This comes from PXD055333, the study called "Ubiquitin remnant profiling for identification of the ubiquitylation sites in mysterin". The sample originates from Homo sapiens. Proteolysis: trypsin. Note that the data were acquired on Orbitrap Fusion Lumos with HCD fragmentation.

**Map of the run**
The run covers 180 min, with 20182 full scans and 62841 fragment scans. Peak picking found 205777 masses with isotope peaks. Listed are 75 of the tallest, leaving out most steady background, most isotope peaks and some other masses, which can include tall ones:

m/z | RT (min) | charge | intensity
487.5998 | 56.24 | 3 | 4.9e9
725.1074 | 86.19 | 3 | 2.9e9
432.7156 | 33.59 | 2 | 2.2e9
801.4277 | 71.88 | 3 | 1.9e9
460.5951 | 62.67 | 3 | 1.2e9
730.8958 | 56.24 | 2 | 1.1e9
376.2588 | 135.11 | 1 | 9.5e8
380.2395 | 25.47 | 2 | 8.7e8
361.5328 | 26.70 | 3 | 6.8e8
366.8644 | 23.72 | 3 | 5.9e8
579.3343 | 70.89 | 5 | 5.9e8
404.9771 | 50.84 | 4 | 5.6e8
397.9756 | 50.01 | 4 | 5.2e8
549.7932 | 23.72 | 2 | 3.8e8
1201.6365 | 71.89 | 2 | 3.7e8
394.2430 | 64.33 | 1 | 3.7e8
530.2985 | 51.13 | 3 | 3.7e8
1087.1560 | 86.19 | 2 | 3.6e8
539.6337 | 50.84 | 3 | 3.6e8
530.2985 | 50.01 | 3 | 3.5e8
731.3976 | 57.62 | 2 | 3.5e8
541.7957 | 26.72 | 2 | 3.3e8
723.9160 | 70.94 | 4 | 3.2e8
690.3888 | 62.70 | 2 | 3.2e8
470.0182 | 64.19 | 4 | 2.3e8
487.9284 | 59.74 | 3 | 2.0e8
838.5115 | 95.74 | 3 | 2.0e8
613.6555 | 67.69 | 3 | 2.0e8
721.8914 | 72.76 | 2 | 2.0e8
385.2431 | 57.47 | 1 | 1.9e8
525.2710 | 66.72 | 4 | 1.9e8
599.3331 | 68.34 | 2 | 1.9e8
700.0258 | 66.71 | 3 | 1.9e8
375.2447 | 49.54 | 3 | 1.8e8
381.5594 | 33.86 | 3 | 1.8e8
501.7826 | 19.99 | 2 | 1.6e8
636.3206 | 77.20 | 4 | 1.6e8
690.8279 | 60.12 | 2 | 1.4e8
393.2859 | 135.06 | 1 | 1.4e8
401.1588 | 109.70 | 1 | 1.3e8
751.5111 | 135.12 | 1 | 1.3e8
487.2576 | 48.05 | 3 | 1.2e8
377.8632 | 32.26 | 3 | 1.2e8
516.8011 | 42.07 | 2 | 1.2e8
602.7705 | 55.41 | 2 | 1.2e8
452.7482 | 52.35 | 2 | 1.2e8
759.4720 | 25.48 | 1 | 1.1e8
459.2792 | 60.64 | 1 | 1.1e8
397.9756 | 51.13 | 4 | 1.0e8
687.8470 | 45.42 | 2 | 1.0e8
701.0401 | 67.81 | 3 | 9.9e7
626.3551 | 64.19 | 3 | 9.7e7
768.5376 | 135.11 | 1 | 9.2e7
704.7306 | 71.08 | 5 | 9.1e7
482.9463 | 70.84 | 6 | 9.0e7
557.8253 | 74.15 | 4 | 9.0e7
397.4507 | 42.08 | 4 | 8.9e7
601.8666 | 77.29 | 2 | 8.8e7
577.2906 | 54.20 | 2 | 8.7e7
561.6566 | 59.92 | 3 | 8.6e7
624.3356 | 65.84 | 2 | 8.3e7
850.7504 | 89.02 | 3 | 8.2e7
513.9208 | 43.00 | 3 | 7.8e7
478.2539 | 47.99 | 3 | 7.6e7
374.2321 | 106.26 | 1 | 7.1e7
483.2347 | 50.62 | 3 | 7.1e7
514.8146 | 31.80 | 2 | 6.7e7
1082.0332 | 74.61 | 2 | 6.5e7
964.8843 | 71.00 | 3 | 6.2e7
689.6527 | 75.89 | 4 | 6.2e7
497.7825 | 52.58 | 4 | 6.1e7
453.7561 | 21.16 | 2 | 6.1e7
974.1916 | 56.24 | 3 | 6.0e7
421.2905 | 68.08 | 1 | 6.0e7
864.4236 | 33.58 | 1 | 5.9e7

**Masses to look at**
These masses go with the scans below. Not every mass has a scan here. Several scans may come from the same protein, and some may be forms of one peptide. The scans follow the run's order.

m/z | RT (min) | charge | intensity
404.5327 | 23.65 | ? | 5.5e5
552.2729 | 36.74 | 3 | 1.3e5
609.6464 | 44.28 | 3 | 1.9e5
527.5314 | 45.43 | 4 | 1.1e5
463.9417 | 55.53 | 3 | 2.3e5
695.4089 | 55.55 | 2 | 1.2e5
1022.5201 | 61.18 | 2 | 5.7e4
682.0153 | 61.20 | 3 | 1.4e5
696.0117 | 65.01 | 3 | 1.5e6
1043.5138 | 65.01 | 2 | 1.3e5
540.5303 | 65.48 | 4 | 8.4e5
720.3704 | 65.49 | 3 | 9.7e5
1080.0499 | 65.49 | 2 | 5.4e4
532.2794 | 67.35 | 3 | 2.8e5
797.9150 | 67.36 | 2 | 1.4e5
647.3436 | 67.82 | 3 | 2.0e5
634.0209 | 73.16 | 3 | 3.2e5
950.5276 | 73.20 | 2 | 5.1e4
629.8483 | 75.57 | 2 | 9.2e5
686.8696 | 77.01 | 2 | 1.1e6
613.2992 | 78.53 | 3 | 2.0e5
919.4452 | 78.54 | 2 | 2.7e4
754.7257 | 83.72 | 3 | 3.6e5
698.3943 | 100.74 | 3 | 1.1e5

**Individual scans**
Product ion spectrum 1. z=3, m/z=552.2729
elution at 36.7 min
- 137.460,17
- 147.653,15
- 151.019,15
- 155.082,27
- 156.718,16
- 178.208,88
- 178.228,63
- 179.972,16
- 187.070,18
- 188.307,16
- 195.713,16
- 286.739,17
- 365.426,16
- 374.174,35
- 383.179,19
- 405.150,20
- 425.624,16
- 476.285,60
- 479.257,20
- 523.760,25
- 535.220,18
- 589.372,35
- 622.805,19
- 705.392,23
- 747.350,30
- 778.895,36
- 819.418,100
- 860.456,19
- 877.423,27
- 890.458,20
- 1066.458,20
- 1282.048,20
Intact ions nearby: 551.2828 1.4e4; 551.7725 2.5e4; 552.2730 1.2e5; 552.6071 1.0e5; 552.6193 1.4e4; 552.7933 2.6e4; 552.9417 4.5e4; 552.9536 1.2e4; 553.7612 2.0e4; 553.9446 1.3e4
Matched peaks: 476.285: y3 +K(gg)SK; 589.372: y4 +I; 819.418: y6 +DD; 890.458: y7 +A; 383.179: b7(2+); 1066.458: b10 +ADD; 747.350: b7-H2O; 374.174: b7-H2O(2+)
Proposed peptide: KSNFSNSADDIK(gg)SK [toss-up]; else KSNFSNSADDIKSK(gg) [toss-up]
Source protein: Chromobox protein homolog 5 (CBX5, P45973)

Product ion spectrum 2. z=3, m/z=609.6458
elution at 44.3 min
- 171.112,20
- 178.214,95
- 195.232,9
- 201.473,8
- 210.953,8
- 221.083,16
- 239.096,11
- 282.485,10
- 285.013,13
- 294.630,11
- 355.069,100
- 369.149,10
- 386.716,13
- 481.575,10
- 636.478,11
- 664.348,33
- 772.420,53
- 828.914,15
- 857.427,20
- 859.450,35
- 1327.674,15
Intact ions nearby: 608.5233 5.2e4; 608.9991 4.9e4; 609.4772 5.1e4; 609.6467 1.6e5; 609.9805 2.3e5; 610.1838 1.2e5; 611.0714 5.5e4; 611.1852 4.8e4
Matched peaks: 772.420: y7; 386.716: y7(2+); 859.450: y8 +S; 1327.674: y11 +PEK(gg); 664.348: y11(2+); 828.914: y16(2+); 857.427: y17(2+) +G; 171.112: b2 +LG
Proposed peptide: LGAGGGSPEK(gg)SPSAQELK [very likely]
Source protein: E3 ubiquitin-protein ligase CHIP (STUB1, Q9UNE7)

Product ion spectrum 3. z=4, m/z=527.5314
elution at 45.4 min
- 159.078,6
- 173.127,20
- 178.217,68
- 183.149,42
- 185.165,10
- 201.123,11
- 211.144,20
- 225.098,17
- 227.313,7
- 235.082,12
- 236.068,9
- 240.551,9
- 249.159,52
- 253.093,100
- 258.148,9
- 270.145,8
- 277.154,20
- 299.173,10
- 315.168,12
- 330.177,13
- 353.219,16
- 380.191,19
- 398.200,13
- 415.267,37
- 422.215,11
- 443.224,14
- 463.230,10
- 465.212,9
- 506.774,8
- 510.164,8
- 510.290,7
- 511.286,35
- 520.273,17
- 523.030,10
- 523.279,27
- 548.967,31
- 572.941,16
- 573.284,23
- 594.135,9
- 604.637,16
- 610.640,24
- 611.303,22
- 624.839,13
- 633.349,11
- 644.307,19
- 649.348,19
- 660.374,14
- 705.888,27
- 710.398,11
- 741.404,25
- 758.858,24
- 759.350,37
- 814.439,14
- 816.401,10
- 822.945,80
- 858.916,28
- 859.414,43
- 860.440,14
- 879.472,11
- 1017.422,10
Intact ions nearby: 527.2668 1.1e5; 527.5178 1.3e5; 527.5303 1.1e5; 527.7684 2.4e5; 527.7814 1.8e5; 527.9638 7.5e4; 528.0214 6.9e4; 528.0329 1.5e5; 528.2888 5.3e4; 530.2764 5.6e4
Matched peaks: 520.273: y5; 633.349: y6 +L; 506.774: y8(2+) +K(gg)H; 624.839: y10(2+) +HV; 660.374: y11(2+) +A; 822.945: y14(2+) +PEV; 548.967: y14(3+); 879.472: y15(2+) +L; 253.093: b2 +DH; 463.230: b4 +PL; 859.414: b8; 258.148: y2-NH3; 814.439: y14-NH3(2+); 235.082: b2-H2O; 225.098: a2; 523.030: parent-H2O(4+); 523.279: parent-NH3(4+)
Proposed peptide: DHPLPEVAHVK(gg)HLSASQK [very likely]
Source protein: Cytochrome c oxidase subunit 4 isoform 1, mitochondrial (COX4I1, P13073)

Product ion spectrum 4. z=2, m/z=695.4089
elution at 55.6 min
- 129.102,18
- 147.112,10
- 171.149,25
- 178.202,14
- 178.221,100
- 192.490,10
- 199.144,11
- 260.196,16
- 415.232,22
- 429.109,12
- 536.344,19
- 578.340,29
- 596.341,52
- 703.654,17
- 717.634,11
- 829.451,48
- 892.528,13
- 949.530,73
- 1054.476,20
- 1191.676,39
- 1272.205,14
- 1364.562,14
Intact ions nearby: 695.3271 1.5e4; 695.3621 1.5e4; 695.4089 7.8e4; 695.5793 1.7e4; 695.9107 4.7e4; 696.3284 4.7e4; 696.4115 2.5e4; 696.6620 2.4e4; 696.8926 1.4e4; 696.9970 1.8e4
Matched peaks: 147.112: y1 +K; 260.196: y2 +L; 536.344: y4 +YL; 949.530: y8; 1191.676: y9 +K(gg); 596.341: y9(2+); 199.144: b2 +VV; 129.102: y1-H2O; 171.149: a2
Proposed peptide: VVK(gg)GQVEYLLK [near certain]
Source protein: Chromobox protein homolog 5 (CBX5, P45973)

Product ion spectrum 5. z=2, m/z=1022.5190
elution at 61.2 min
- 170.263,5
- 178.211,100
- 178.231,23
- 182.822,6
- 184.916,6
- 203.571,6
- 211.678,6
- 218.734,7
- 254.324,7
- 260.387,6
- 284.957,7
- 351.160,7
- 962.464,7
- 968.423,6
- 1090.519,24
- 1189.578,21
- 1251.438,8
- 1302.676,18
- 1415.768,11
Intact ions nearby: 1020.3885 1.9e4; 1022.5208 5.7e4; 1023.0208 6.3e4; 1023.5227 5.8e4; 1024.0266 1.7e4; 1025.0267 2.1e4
Matched peaks: 962.464: y7; 1090.519: y8 +Q; 1189.578: y9 +V; 1302.676: y10 +L; 1415.768: y11 +L
Proposed peptide: VLDDGELLVQQTK(gg)NSDR [very likely]
Source protein: Vesicle-fusing ATPase (NSF, P46459)

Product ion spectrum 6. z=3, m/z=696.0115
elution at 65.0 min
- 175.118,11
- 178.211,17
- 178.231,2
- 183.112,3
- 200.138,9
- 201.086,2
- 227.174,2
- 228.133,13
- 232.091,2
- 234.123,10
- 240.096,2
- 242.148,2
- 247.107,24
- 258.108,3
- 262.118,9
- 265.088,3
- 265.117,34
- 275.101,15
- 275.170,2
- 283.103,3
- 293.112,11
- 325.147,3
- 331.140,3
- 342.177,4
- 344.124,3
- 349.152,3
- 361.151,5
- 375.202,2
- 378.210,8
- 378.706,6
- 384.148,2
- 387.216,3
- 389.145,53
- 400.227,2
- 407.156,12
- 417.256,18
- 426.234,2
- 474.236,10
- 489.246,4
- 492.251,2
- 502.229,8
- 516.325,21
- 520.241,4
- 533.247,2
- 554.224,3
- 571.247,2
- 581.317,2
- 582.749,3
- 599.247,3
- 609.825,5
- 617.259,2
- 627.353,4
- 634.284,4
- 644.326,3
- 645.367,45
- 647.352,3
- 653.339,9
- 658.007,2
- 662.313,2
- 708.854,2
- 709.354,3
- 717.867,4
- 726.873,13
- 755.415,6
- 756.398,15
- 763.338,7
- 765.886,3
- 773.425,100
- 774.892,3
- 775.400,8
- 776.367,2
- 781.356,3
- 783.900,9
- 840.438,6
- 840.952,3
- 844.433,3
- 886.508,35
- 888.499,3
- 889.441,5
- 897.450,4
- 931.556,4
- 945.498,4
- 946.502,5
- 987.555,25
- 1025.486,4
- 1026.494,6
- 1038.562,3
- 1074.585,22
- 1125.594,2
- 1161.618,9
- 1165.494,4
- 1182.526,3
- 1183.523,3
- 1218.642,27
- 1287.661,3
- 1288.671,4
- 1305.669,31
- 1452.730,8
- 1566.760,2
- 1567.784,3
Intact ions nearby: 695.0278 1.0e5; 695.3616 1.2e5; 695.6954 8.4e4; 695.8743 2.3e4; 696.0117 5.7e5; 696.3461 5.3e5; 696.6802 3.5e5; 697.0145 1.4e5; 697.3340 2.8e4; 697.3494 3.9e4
Matched peaks: 175.118: y1 +R; 417.256: y2 +K(gg); 516.325: y3 +V; 645.367: y4 +E; 773.425: y5 +Q; 387.216: y5(2+); 886.508: y6 +I; 987.555: y7 +T; 1074.585: y8 +S; 1161.618: y9 +S; 581.317: y9(2+); 1218.642: y10 +G; 609.825: y10(2+); 1305.669: y11 +S; 653.339: y11(2+); 1452.730: y12 +F; 726.873: y12(2+); 783.900: y13(2+) +N; 840.438: y14(2+) +L; 897.450: y15(2+) +N; 293.112: b2 +EY; 407.156: b3 +N; 520.241: b4 +L; 634.284: b5 +N; 781.356: b6 +F; 400.227: y2-NH3; 627.353: y4-H2O; 755.415: y5-H2O; 756.398: y5-NH3; 378.210: y5-H2O(2+); 378.706: y5-NH3(2+); 1287.661: y11-H2O; 717.867: y12-H2O(2+); 774.892: y13-H2O(2+); 275.101: b2-H2O; 389.145: b3-H2O; 502.229: b4-H2O; 617.259: b5-NH3; 763.338: b6-H2O; 265.117: a2; 200.138: int(NL-CO); 228.133: int(NL); 232.091: int(SGS); 234.123: int(NF-CO); 240.096: int(QE-H2O); 242.148: int(IQ); 258.108: int(QE); 262.118: int(NF); 331.140: int(NFS-H2O); 342.177: int(NLN); 349.152: int(NFS); 375.202: int(LNF); 489.246: int(NLNF); 1288.671: y11-H2O+i
Proposed peptide: EYNLNFSGSSTIQEVK(gg)R [near certain]
Source protein: FAS-associated factor 1 (FAF1, Q9UNN5)

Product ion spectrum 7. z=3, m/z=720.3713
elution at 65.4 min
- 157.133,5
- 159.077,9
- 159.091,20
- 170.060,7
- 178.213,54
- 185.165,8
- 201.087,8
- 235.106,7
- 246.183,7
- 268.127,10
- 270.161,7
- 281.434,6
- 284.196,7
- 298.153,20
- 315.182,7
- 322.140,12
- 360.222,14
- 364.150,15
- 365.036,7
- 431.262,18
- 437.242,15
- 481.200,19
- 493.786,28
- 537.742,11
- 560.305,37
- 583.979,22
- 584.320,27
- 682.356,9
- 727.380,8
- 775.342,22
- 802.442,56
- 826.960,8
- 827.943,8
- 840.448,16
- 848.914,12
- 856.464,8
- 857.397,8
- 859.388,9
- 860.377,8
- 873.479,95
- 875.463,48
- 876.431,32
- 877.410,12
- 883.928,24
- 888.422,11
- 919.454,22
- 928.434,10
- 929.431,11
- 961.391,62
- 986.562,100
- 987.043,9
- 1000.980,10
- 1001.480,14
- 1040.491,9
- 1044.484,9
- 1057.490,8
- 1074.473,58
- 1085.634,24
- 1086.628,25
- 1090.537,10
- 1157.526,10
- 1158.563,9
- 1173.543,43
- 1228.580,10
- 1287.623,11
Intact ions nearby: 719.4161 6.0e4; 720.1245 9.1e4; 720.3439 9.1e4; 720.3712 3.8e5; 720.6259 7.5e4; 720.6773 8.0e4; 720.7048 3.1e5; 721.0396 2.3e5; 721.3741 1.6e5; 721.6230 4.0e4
Matched peaks: 246.183: y2 +VK; 360.222: y3 +N; 431.262: y4 +A; 560.305: y5 +E; 802.442: y6 +K(gg); 873.479: y7 +A; 437.242: y7(2+); 986.562: y8 +L; 493.786: y8(2+); 1085.634: y9 +V; 315.182: b2 +WK; 961.391: b8; 481.200: b8(2+); 1074.473: b9 +L; 537.742: b9(2+); 1173.543: b10 +V; 298.153: b2-NH3; 201.087: int(EA); 284.196: int(VLA); 159.091: imm(W); 1086.628: y9+i
Proposed peptide: WKDTDEADLVLAK(gg)EANVK [near certain]
Source protein: Chromobox protein homolog 5 (CBX5, P45973)

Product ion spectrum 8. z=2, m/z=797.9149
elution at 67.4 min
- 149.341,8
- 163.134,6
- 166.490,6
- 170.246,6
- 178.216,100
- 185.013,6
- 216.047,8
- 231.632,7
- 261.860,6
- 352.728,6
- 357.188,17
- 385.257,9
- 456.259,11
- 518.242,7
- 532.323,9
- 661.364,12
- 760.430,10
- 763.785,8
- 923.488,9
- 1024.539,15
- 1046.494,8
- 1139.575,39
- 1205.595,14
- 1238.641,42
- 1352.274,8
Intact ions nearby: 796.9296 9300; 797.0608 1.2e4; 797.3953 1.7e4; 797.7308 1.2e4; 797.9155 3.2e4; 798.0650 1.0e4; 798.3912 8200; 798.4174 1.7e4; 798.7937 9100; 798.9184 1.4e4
Matched peaks: 385.257: y3 +PLR; 532.323: y4 +F; 661.364: y5 +E; 760.430: y6 +V; 923.488: y7 +Y; 1024.539: y8 +T; 1139.575: y9 +D; 1238.641: y10 +V; 357.188: b2 +NK(gg); 456.259: b3 +V; 1046.494: b8-NH3
Proposed peptide: NK(gg)VDTYVEFPLR [near certain]
Source protein: Ubiquitin carboxyl-terminal hydrolase 3 (USP3, Q9Y6I4)

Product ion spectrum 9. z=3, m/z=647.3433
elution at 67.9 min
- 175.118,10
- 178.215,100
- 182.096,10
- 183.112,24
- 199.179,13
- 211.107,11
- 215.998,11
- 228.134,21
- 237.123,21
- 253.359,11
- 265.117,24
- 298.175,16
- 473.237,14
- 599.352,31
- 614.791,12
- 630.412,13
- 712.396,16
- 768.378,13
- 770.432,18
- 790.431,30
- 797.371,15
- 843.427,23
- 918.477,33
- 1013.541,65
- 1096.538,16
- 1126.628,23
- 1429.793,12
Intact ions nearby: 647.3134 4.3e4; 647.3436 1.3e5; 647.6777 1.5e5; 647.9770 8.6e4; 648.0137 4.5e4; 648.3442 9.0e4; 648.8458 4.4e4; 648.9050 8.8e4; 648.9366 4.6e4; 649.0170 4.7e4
Matched peaks: 473.237: y3 +YYK; 237.123: y3(2+); 843.427: y5 +K(gg)Q; 1013.541: y7 +GL; 1126.628: y8 +I; 712.396: y11(2+) +PSL; 228.134: b2 +LN; 211.107: b2-NH3; 797.371: b8-NH3; 298.175: int(PSL)
Proposed peptide: LNSSDPSLIGLK(gg)QYYK [very likely]
Source protein: Probable ATP-dependent RNA helicase DDX20 (DDX20, Q9UHI6)

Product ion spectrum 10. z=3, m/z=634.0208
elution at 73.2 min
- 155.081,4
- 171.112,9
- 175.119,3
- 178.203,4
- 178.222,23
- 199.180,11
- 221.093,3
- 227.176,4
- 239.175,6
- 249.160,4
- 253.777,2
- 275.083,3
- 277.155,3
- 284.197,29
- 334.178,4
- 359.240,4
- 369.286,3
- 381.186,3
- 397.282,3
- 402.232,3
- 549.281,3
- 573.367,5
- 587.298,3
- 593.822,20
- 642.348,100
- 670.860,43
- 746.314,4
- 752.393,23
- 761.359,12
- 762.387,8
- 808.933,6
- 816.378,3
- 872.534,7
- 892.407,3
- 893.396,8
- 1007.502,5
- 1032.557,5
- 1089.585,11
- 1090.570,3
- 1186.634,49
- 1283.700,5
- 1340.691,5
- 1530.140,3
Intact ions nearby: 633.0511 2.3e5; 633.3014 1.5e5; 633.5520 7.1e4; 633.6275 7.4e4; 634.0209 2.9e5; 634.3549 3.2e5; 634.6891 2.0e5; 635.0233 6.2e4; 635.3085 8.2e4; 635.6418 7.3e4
Matched peaks: 175.119: y1 +R; 359.240: y3 +LA; 573.367: y5 +TL; 872.534: y7 +GK(gg); 1032.557: y8 +C(cam); 1089.585: y9 +G; 1186.634: y10 +P; 593.822: y10(2+); 1283.700: y11 +P; 642.348: y11(2+); 670.860: y12(2+) +G; 752.393: y13(2+) +Y; 808.933: y14(2+) +L; 171.112: b2 +GI; 284.197: b3 +L; 397.282: b4 +L; 369.286: a4; 155.081: int(GP); 199.180: int(IL-CO); 221.093: int(YG); 227.176: int(IL); 249.160: int(LY-CO); 275.083: int(GC(cam)G); 277.155: int(LY); 334.178: int(LYG)
Proposed peptide: GILLYGPPGC(cam)GK(gg)TLLAR [near certain]
Source protein: Vesicle-fusing ATPase (NSF, P46459)

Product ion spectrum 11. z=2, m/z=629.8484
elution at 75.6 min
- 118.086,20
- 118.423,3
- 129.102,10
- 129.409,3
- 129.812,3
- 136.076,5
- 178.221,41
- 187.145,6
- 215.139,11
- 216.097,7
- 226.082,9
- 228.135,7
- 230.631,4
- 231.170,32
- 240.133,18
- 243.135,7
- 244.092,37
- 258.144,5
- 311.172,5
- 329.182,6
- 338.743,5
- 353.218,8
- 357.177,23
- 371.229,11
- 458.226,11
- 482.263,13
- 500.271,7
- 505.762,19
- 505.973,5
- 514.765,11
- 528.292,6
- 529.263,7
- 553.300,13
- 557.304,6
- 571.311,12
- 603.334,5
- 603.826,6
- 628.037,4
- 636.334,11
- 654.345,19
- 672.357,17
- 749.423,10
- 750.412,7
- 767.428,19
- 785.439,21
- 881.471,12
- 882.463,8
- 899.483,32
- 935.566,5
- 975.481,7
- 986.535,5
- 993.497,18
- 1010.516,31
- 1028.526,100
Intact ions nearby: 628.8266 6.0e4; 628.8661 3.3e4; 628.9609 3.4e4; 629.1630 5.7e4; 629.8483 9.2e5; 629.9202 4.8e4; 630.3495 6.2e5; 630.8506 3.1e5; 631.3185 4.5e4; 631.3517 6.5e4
Matched peaks: 118.086: y1 +V; 231.170: y2 +L; 258.144: b2 +EK; 371.229: b3 +L; 500.271: b4 +E; 571.311: b5 +A; 672.357: b6 +T; 785.439: b7 +I; 899.483: b8 +N; 1028.526: b9 +E; 514.765: b9(2+); 240.133: b2-H2O; 353.218: b3-H2O; 482.263: b4-H2O; 553.300: b5-H2O; 654.345: b6-H2O; 767.428: b7-H2O; 881.471: b8-H2O; 882.463: b8-NH3; 1010.516: b9-H2O; 505.762: b9-H2O(2+); 187.145: int(TI-CO); 215.139: int(TI); 216.097: int(NE-CO); 226.082: int(NE-H2O); 228.135: int(IN); 243.135: int(LE); 244.092: int(NE); 311.172: int(TIN-H2O); 329.182: int(TIN); 357.177: int(INE); 458.226: int(TINE)
Proposed peptide: EKLEATINELV [near certain]
Source protein: Thioredoxin (TXN, P10599)

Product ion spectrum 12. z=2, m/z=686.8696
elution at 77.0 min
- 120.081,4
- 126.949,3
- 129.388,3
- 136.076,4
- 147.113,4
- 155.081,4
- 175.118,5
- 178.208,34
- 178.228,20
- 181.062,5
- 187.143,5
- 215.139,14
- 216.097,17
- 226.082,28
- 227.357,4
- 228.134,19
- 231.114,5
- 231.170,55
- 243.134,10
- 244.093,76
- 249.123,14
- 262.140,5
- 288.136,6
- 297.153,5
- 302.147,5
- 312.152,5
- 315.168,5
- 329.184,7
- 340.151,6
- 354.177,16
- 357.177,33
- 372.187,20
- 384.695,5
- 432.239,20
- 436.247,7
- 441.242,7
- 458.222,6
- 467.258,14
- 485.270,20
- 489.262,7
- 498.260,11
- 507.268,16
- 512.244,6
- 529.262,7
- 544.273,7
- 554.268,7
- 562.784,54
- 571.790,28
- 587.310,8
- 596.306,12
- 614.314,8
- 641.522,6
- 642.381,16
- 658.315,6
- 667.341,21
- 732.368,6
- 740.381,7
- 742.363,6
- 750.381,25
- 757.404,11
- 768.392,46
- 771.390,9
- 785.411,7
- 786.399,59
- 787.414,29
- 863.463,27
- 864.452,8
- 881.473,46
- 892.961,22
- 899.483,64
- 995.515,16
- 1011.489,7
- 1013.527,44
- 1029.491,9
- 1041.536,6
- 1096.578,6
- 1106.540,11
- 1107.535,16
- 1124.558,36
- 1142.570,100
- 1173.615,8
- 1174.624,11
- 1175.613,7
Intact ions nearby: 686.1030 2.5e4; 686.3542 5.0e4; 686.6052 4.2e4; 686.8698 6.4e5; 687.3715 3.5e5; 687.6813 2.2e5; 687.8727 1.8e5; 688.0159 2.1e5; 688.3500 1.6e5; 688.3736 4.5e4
Relative to scan 11, the neutral mass is about 114.04 Da heavier. Recurring here: that scan's y2. Moved by the same mass: scan 11's b2 to 372.187, b3 to 485.270, b4 to 614.314, b6 to 786.399, b7 to 899.483.
Matched peaks: 231.170: y2 +LV; 372.187: b2 +EK(gg); 485.270: b3 +L; 614.314: b4 +E; 786.399: b6 +AT; 899.483: b7 +I; 1013.527: b8 +N; 507.268: b8(2+); 1142.570: b9 +E; 571.790: b9(2+); 354.177: b2-H2O; 467.258: b3-H2O; 596.306: b4-H2O; 667.341: b5-H2O; 768.392: b6-H2O; 384.695: b6-H2O(2+); 881.473: b7-H2O; 441.242: b7-H2O(2+); 995.515: b8-H2O; 498.260: b8-H2O(2+); 1124.558: b9-H2O; 562.784: b9-H2O(2+); 187.143: int(TI-CO); 215.139: int(TI); 216.097: int(NE-CO); 226.082: int(NE-H2O); 228.134: int(IN); 243.134: int(LE); 244.093: int(NE); 329.184: int(TIN); 357.177: int(INE); 458.222: int(TINE)
Proposed peptide: EK(gg)LEATINELV [near certain]
Source protein: Thioredoxin (TXN, P10599)

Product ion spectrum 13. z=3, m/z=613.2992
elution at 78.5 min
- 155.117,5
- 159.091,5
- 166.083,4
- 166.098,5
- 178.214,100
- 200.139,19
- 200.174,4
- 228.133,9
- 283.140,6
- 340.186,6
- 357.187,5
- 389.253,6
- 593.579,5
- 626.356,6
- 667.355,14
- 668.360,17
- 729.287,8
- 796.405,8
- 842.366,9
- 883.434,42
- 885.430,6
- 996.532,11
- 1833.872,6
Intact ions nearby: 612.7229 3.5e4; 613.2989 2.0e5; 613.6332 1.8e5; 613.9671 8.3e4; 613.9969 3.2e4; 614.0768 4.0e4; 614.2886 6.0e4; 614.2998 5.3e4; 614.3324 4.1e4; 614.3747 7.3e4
Matched peaks: 389.253: y2 +K(gg)K; 667.355: y4 +FM; 796.405: y5 +E; 883.434: y6 +S; 996.532: y7 +I; 668.360: y10(2+) +PEL; 228.133: b2 +NL; 729.287: b6; 842.366: b7 +L; 200.139: a2; 340.186: int(PEL)
Proposed peptide: NLDC(cam)PELISEFMK(gg)K [near certain]
Source protein: Chromobox protein homolog 5 (CBX5, P45973)

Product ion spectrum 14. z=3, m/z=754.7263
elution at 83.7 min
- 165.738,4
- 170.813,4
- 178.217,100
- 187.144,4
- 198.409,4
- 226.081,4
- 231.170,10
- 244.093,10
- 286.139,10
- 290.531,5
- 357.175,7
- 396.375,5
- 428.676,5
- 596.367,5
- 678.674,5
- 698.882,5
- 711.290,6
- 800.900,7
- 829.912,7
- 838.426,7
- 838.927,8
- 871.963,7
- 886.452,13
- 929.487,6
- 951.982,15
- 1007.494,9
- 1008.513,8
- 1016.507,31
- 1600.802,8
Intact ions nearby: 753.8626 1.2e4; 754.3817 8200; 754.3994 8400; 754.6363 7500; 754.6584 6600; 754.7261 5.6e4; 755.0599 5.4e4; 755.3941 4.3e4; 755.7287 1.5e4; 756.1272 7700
Matched peaks: 231.170: y2 +LV; 871.963: y15(2+); 286.139: b3 +VGE; 838.426: b15(2+); 951.982: b17(2+) +IN; 1016.507: b18(2+) +E; 829.912: b15-NH3(2+); 886.452: b16-NH3(2+); 1007.494: b18-H2O(2+); 357.175: int(INE); 838.927: b15(2+)+i
Proposed peptide: VGEFSGANK(gg)EKLEATINELV [toss-up]; else VGEFSGANKEK(gg)LEATINELV [toss-up]
Source protein: Thioredoxin (TXN, P10599)

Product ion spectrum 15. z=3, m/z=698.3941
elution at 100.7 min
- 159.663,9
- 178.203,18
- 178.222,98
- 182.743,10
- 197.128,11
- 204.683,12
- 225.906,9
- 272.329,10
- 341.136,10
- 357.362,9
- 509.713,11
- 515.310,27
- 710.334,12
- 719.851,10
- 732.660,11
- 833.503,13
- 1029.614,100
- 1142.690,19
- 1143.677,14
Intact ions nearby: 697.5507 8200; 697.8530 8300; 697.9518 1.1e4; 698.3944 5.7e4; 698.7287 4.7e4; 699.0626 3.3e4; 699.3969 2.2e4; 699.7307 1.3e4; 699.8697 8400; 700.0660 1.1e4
Matched peaks: 833.503: y6; 1029.614: y8 +PV; 515.310: y8(2+); 1142.690: y9 +I; 710.334: b6; 197.128: a2
Proposed peptide: (pyro)-QILENELQIPVSK(gg)MLLK [likely]; else (pyro)-QILENELQIPVSKMLLK(gg) [long shot]
Source protein: FAS-associated factor 1 (FAF1, Q9UNN5)

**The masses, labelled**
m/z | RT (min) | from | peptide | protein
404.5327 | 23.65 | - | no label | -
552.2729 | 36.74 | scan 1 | KSNFSNSADDIK(gg)SK (site uncertain) | CBX5
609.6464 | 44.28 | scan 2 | LGAGGGSPEK(gg)SPSAQELK | STUB1
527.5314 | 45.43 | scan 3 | DHPLPEVAHVK(gg)HLSASQK | COX4I1
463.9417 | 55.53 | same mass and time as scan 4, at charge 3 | VVK(gg)GQVEYLLK | CBX5
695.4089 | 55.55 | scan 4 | VVK(gg)GQVEYLLK | CBX5
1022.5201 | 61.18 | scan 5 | VLDDGELLVQQTK(gg)NSDR | NSF
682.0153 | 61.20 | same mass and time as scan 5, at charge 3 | VLDDGELLVQQTK(gg)NSDR | NSF
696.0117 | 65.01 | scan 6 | EYNLNFSGSSTIQEVK(gg)R | FAF1
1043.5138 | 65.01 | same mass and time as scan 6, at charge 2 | EYNLNFSGSSTIQEVK(gg)R | FAF1
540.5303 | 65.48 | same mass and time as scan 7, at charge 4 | WKDTDEADLVLAK(gg)EANVK | CBX5
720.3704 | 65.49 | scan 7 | WKDTDEADLVLAK(gg)EANVK | CBX5
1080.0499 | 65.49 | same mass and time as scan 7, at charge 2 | WKDTDEADLVLAK(gg)EANVK | CBX5
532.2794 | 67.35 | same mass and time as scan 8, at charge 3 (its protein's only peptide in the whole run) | NK(gg)VDTYVEFPLR | USP3 (rests on one peptide)
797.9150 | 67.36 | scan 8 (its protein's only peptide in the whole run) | NK(gg)VDTYVEFPLR | USP3 (rests on one peptide)
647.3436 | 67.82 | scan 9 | LNSSDPSLIGLK(gg)QYYK | DDX20
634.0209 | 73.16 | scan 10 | GILLYGPPGC(cam)GK(gg)TLLAR | NSF
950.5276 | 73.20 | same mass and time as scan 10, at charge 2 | GILLYGPPGC(cam)GK(gg)TLLAR | NSF
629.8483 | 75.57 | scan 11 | EKLEATINELV | TXN
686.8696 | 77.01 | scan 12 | EK(gg)LEATINELV | TXN
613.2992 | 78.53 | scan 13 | NLDC(cam)PELISEFMK(gg)K | CBX5
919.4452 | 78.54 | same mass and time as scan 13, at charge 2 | NLDC(cam)PELISEFMK(gg)K | CBX5
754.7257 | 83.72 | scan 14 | VGEFSGANK(gg)EKLEATINELV (site uncertain) | TXN
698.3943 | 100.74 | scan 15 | (pyro)-QILENELQIPVSK(gg)MLLK (site uncertain) | FAF1

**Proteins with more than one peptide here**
- Scans 1, 4, 7 and 13: 4 peptides of Chromobox protein homolog 5 (CBX5, P45973). These scans cover residues 30-40, 56-69, 91-104 and 142-159 of its 191 residues.
- Scans 5 and 10: 2 peptides of Vesicle-fusing ATPase (NSF, P46459). These scans cover residues 255-271 and 517-533 of its 744 residues.
- Scans 6 and 15: 2 peptides of FAS-associated factor 1 (FAF1, Q9UNN5). These scans cover residues 127-143 and 206-222 of its 650 residues.
- Scans 11, 12 and 14: 2 peptides of Thioredoxin (TXN, P10599). These scans cover residues 86-105 of its 105 residues.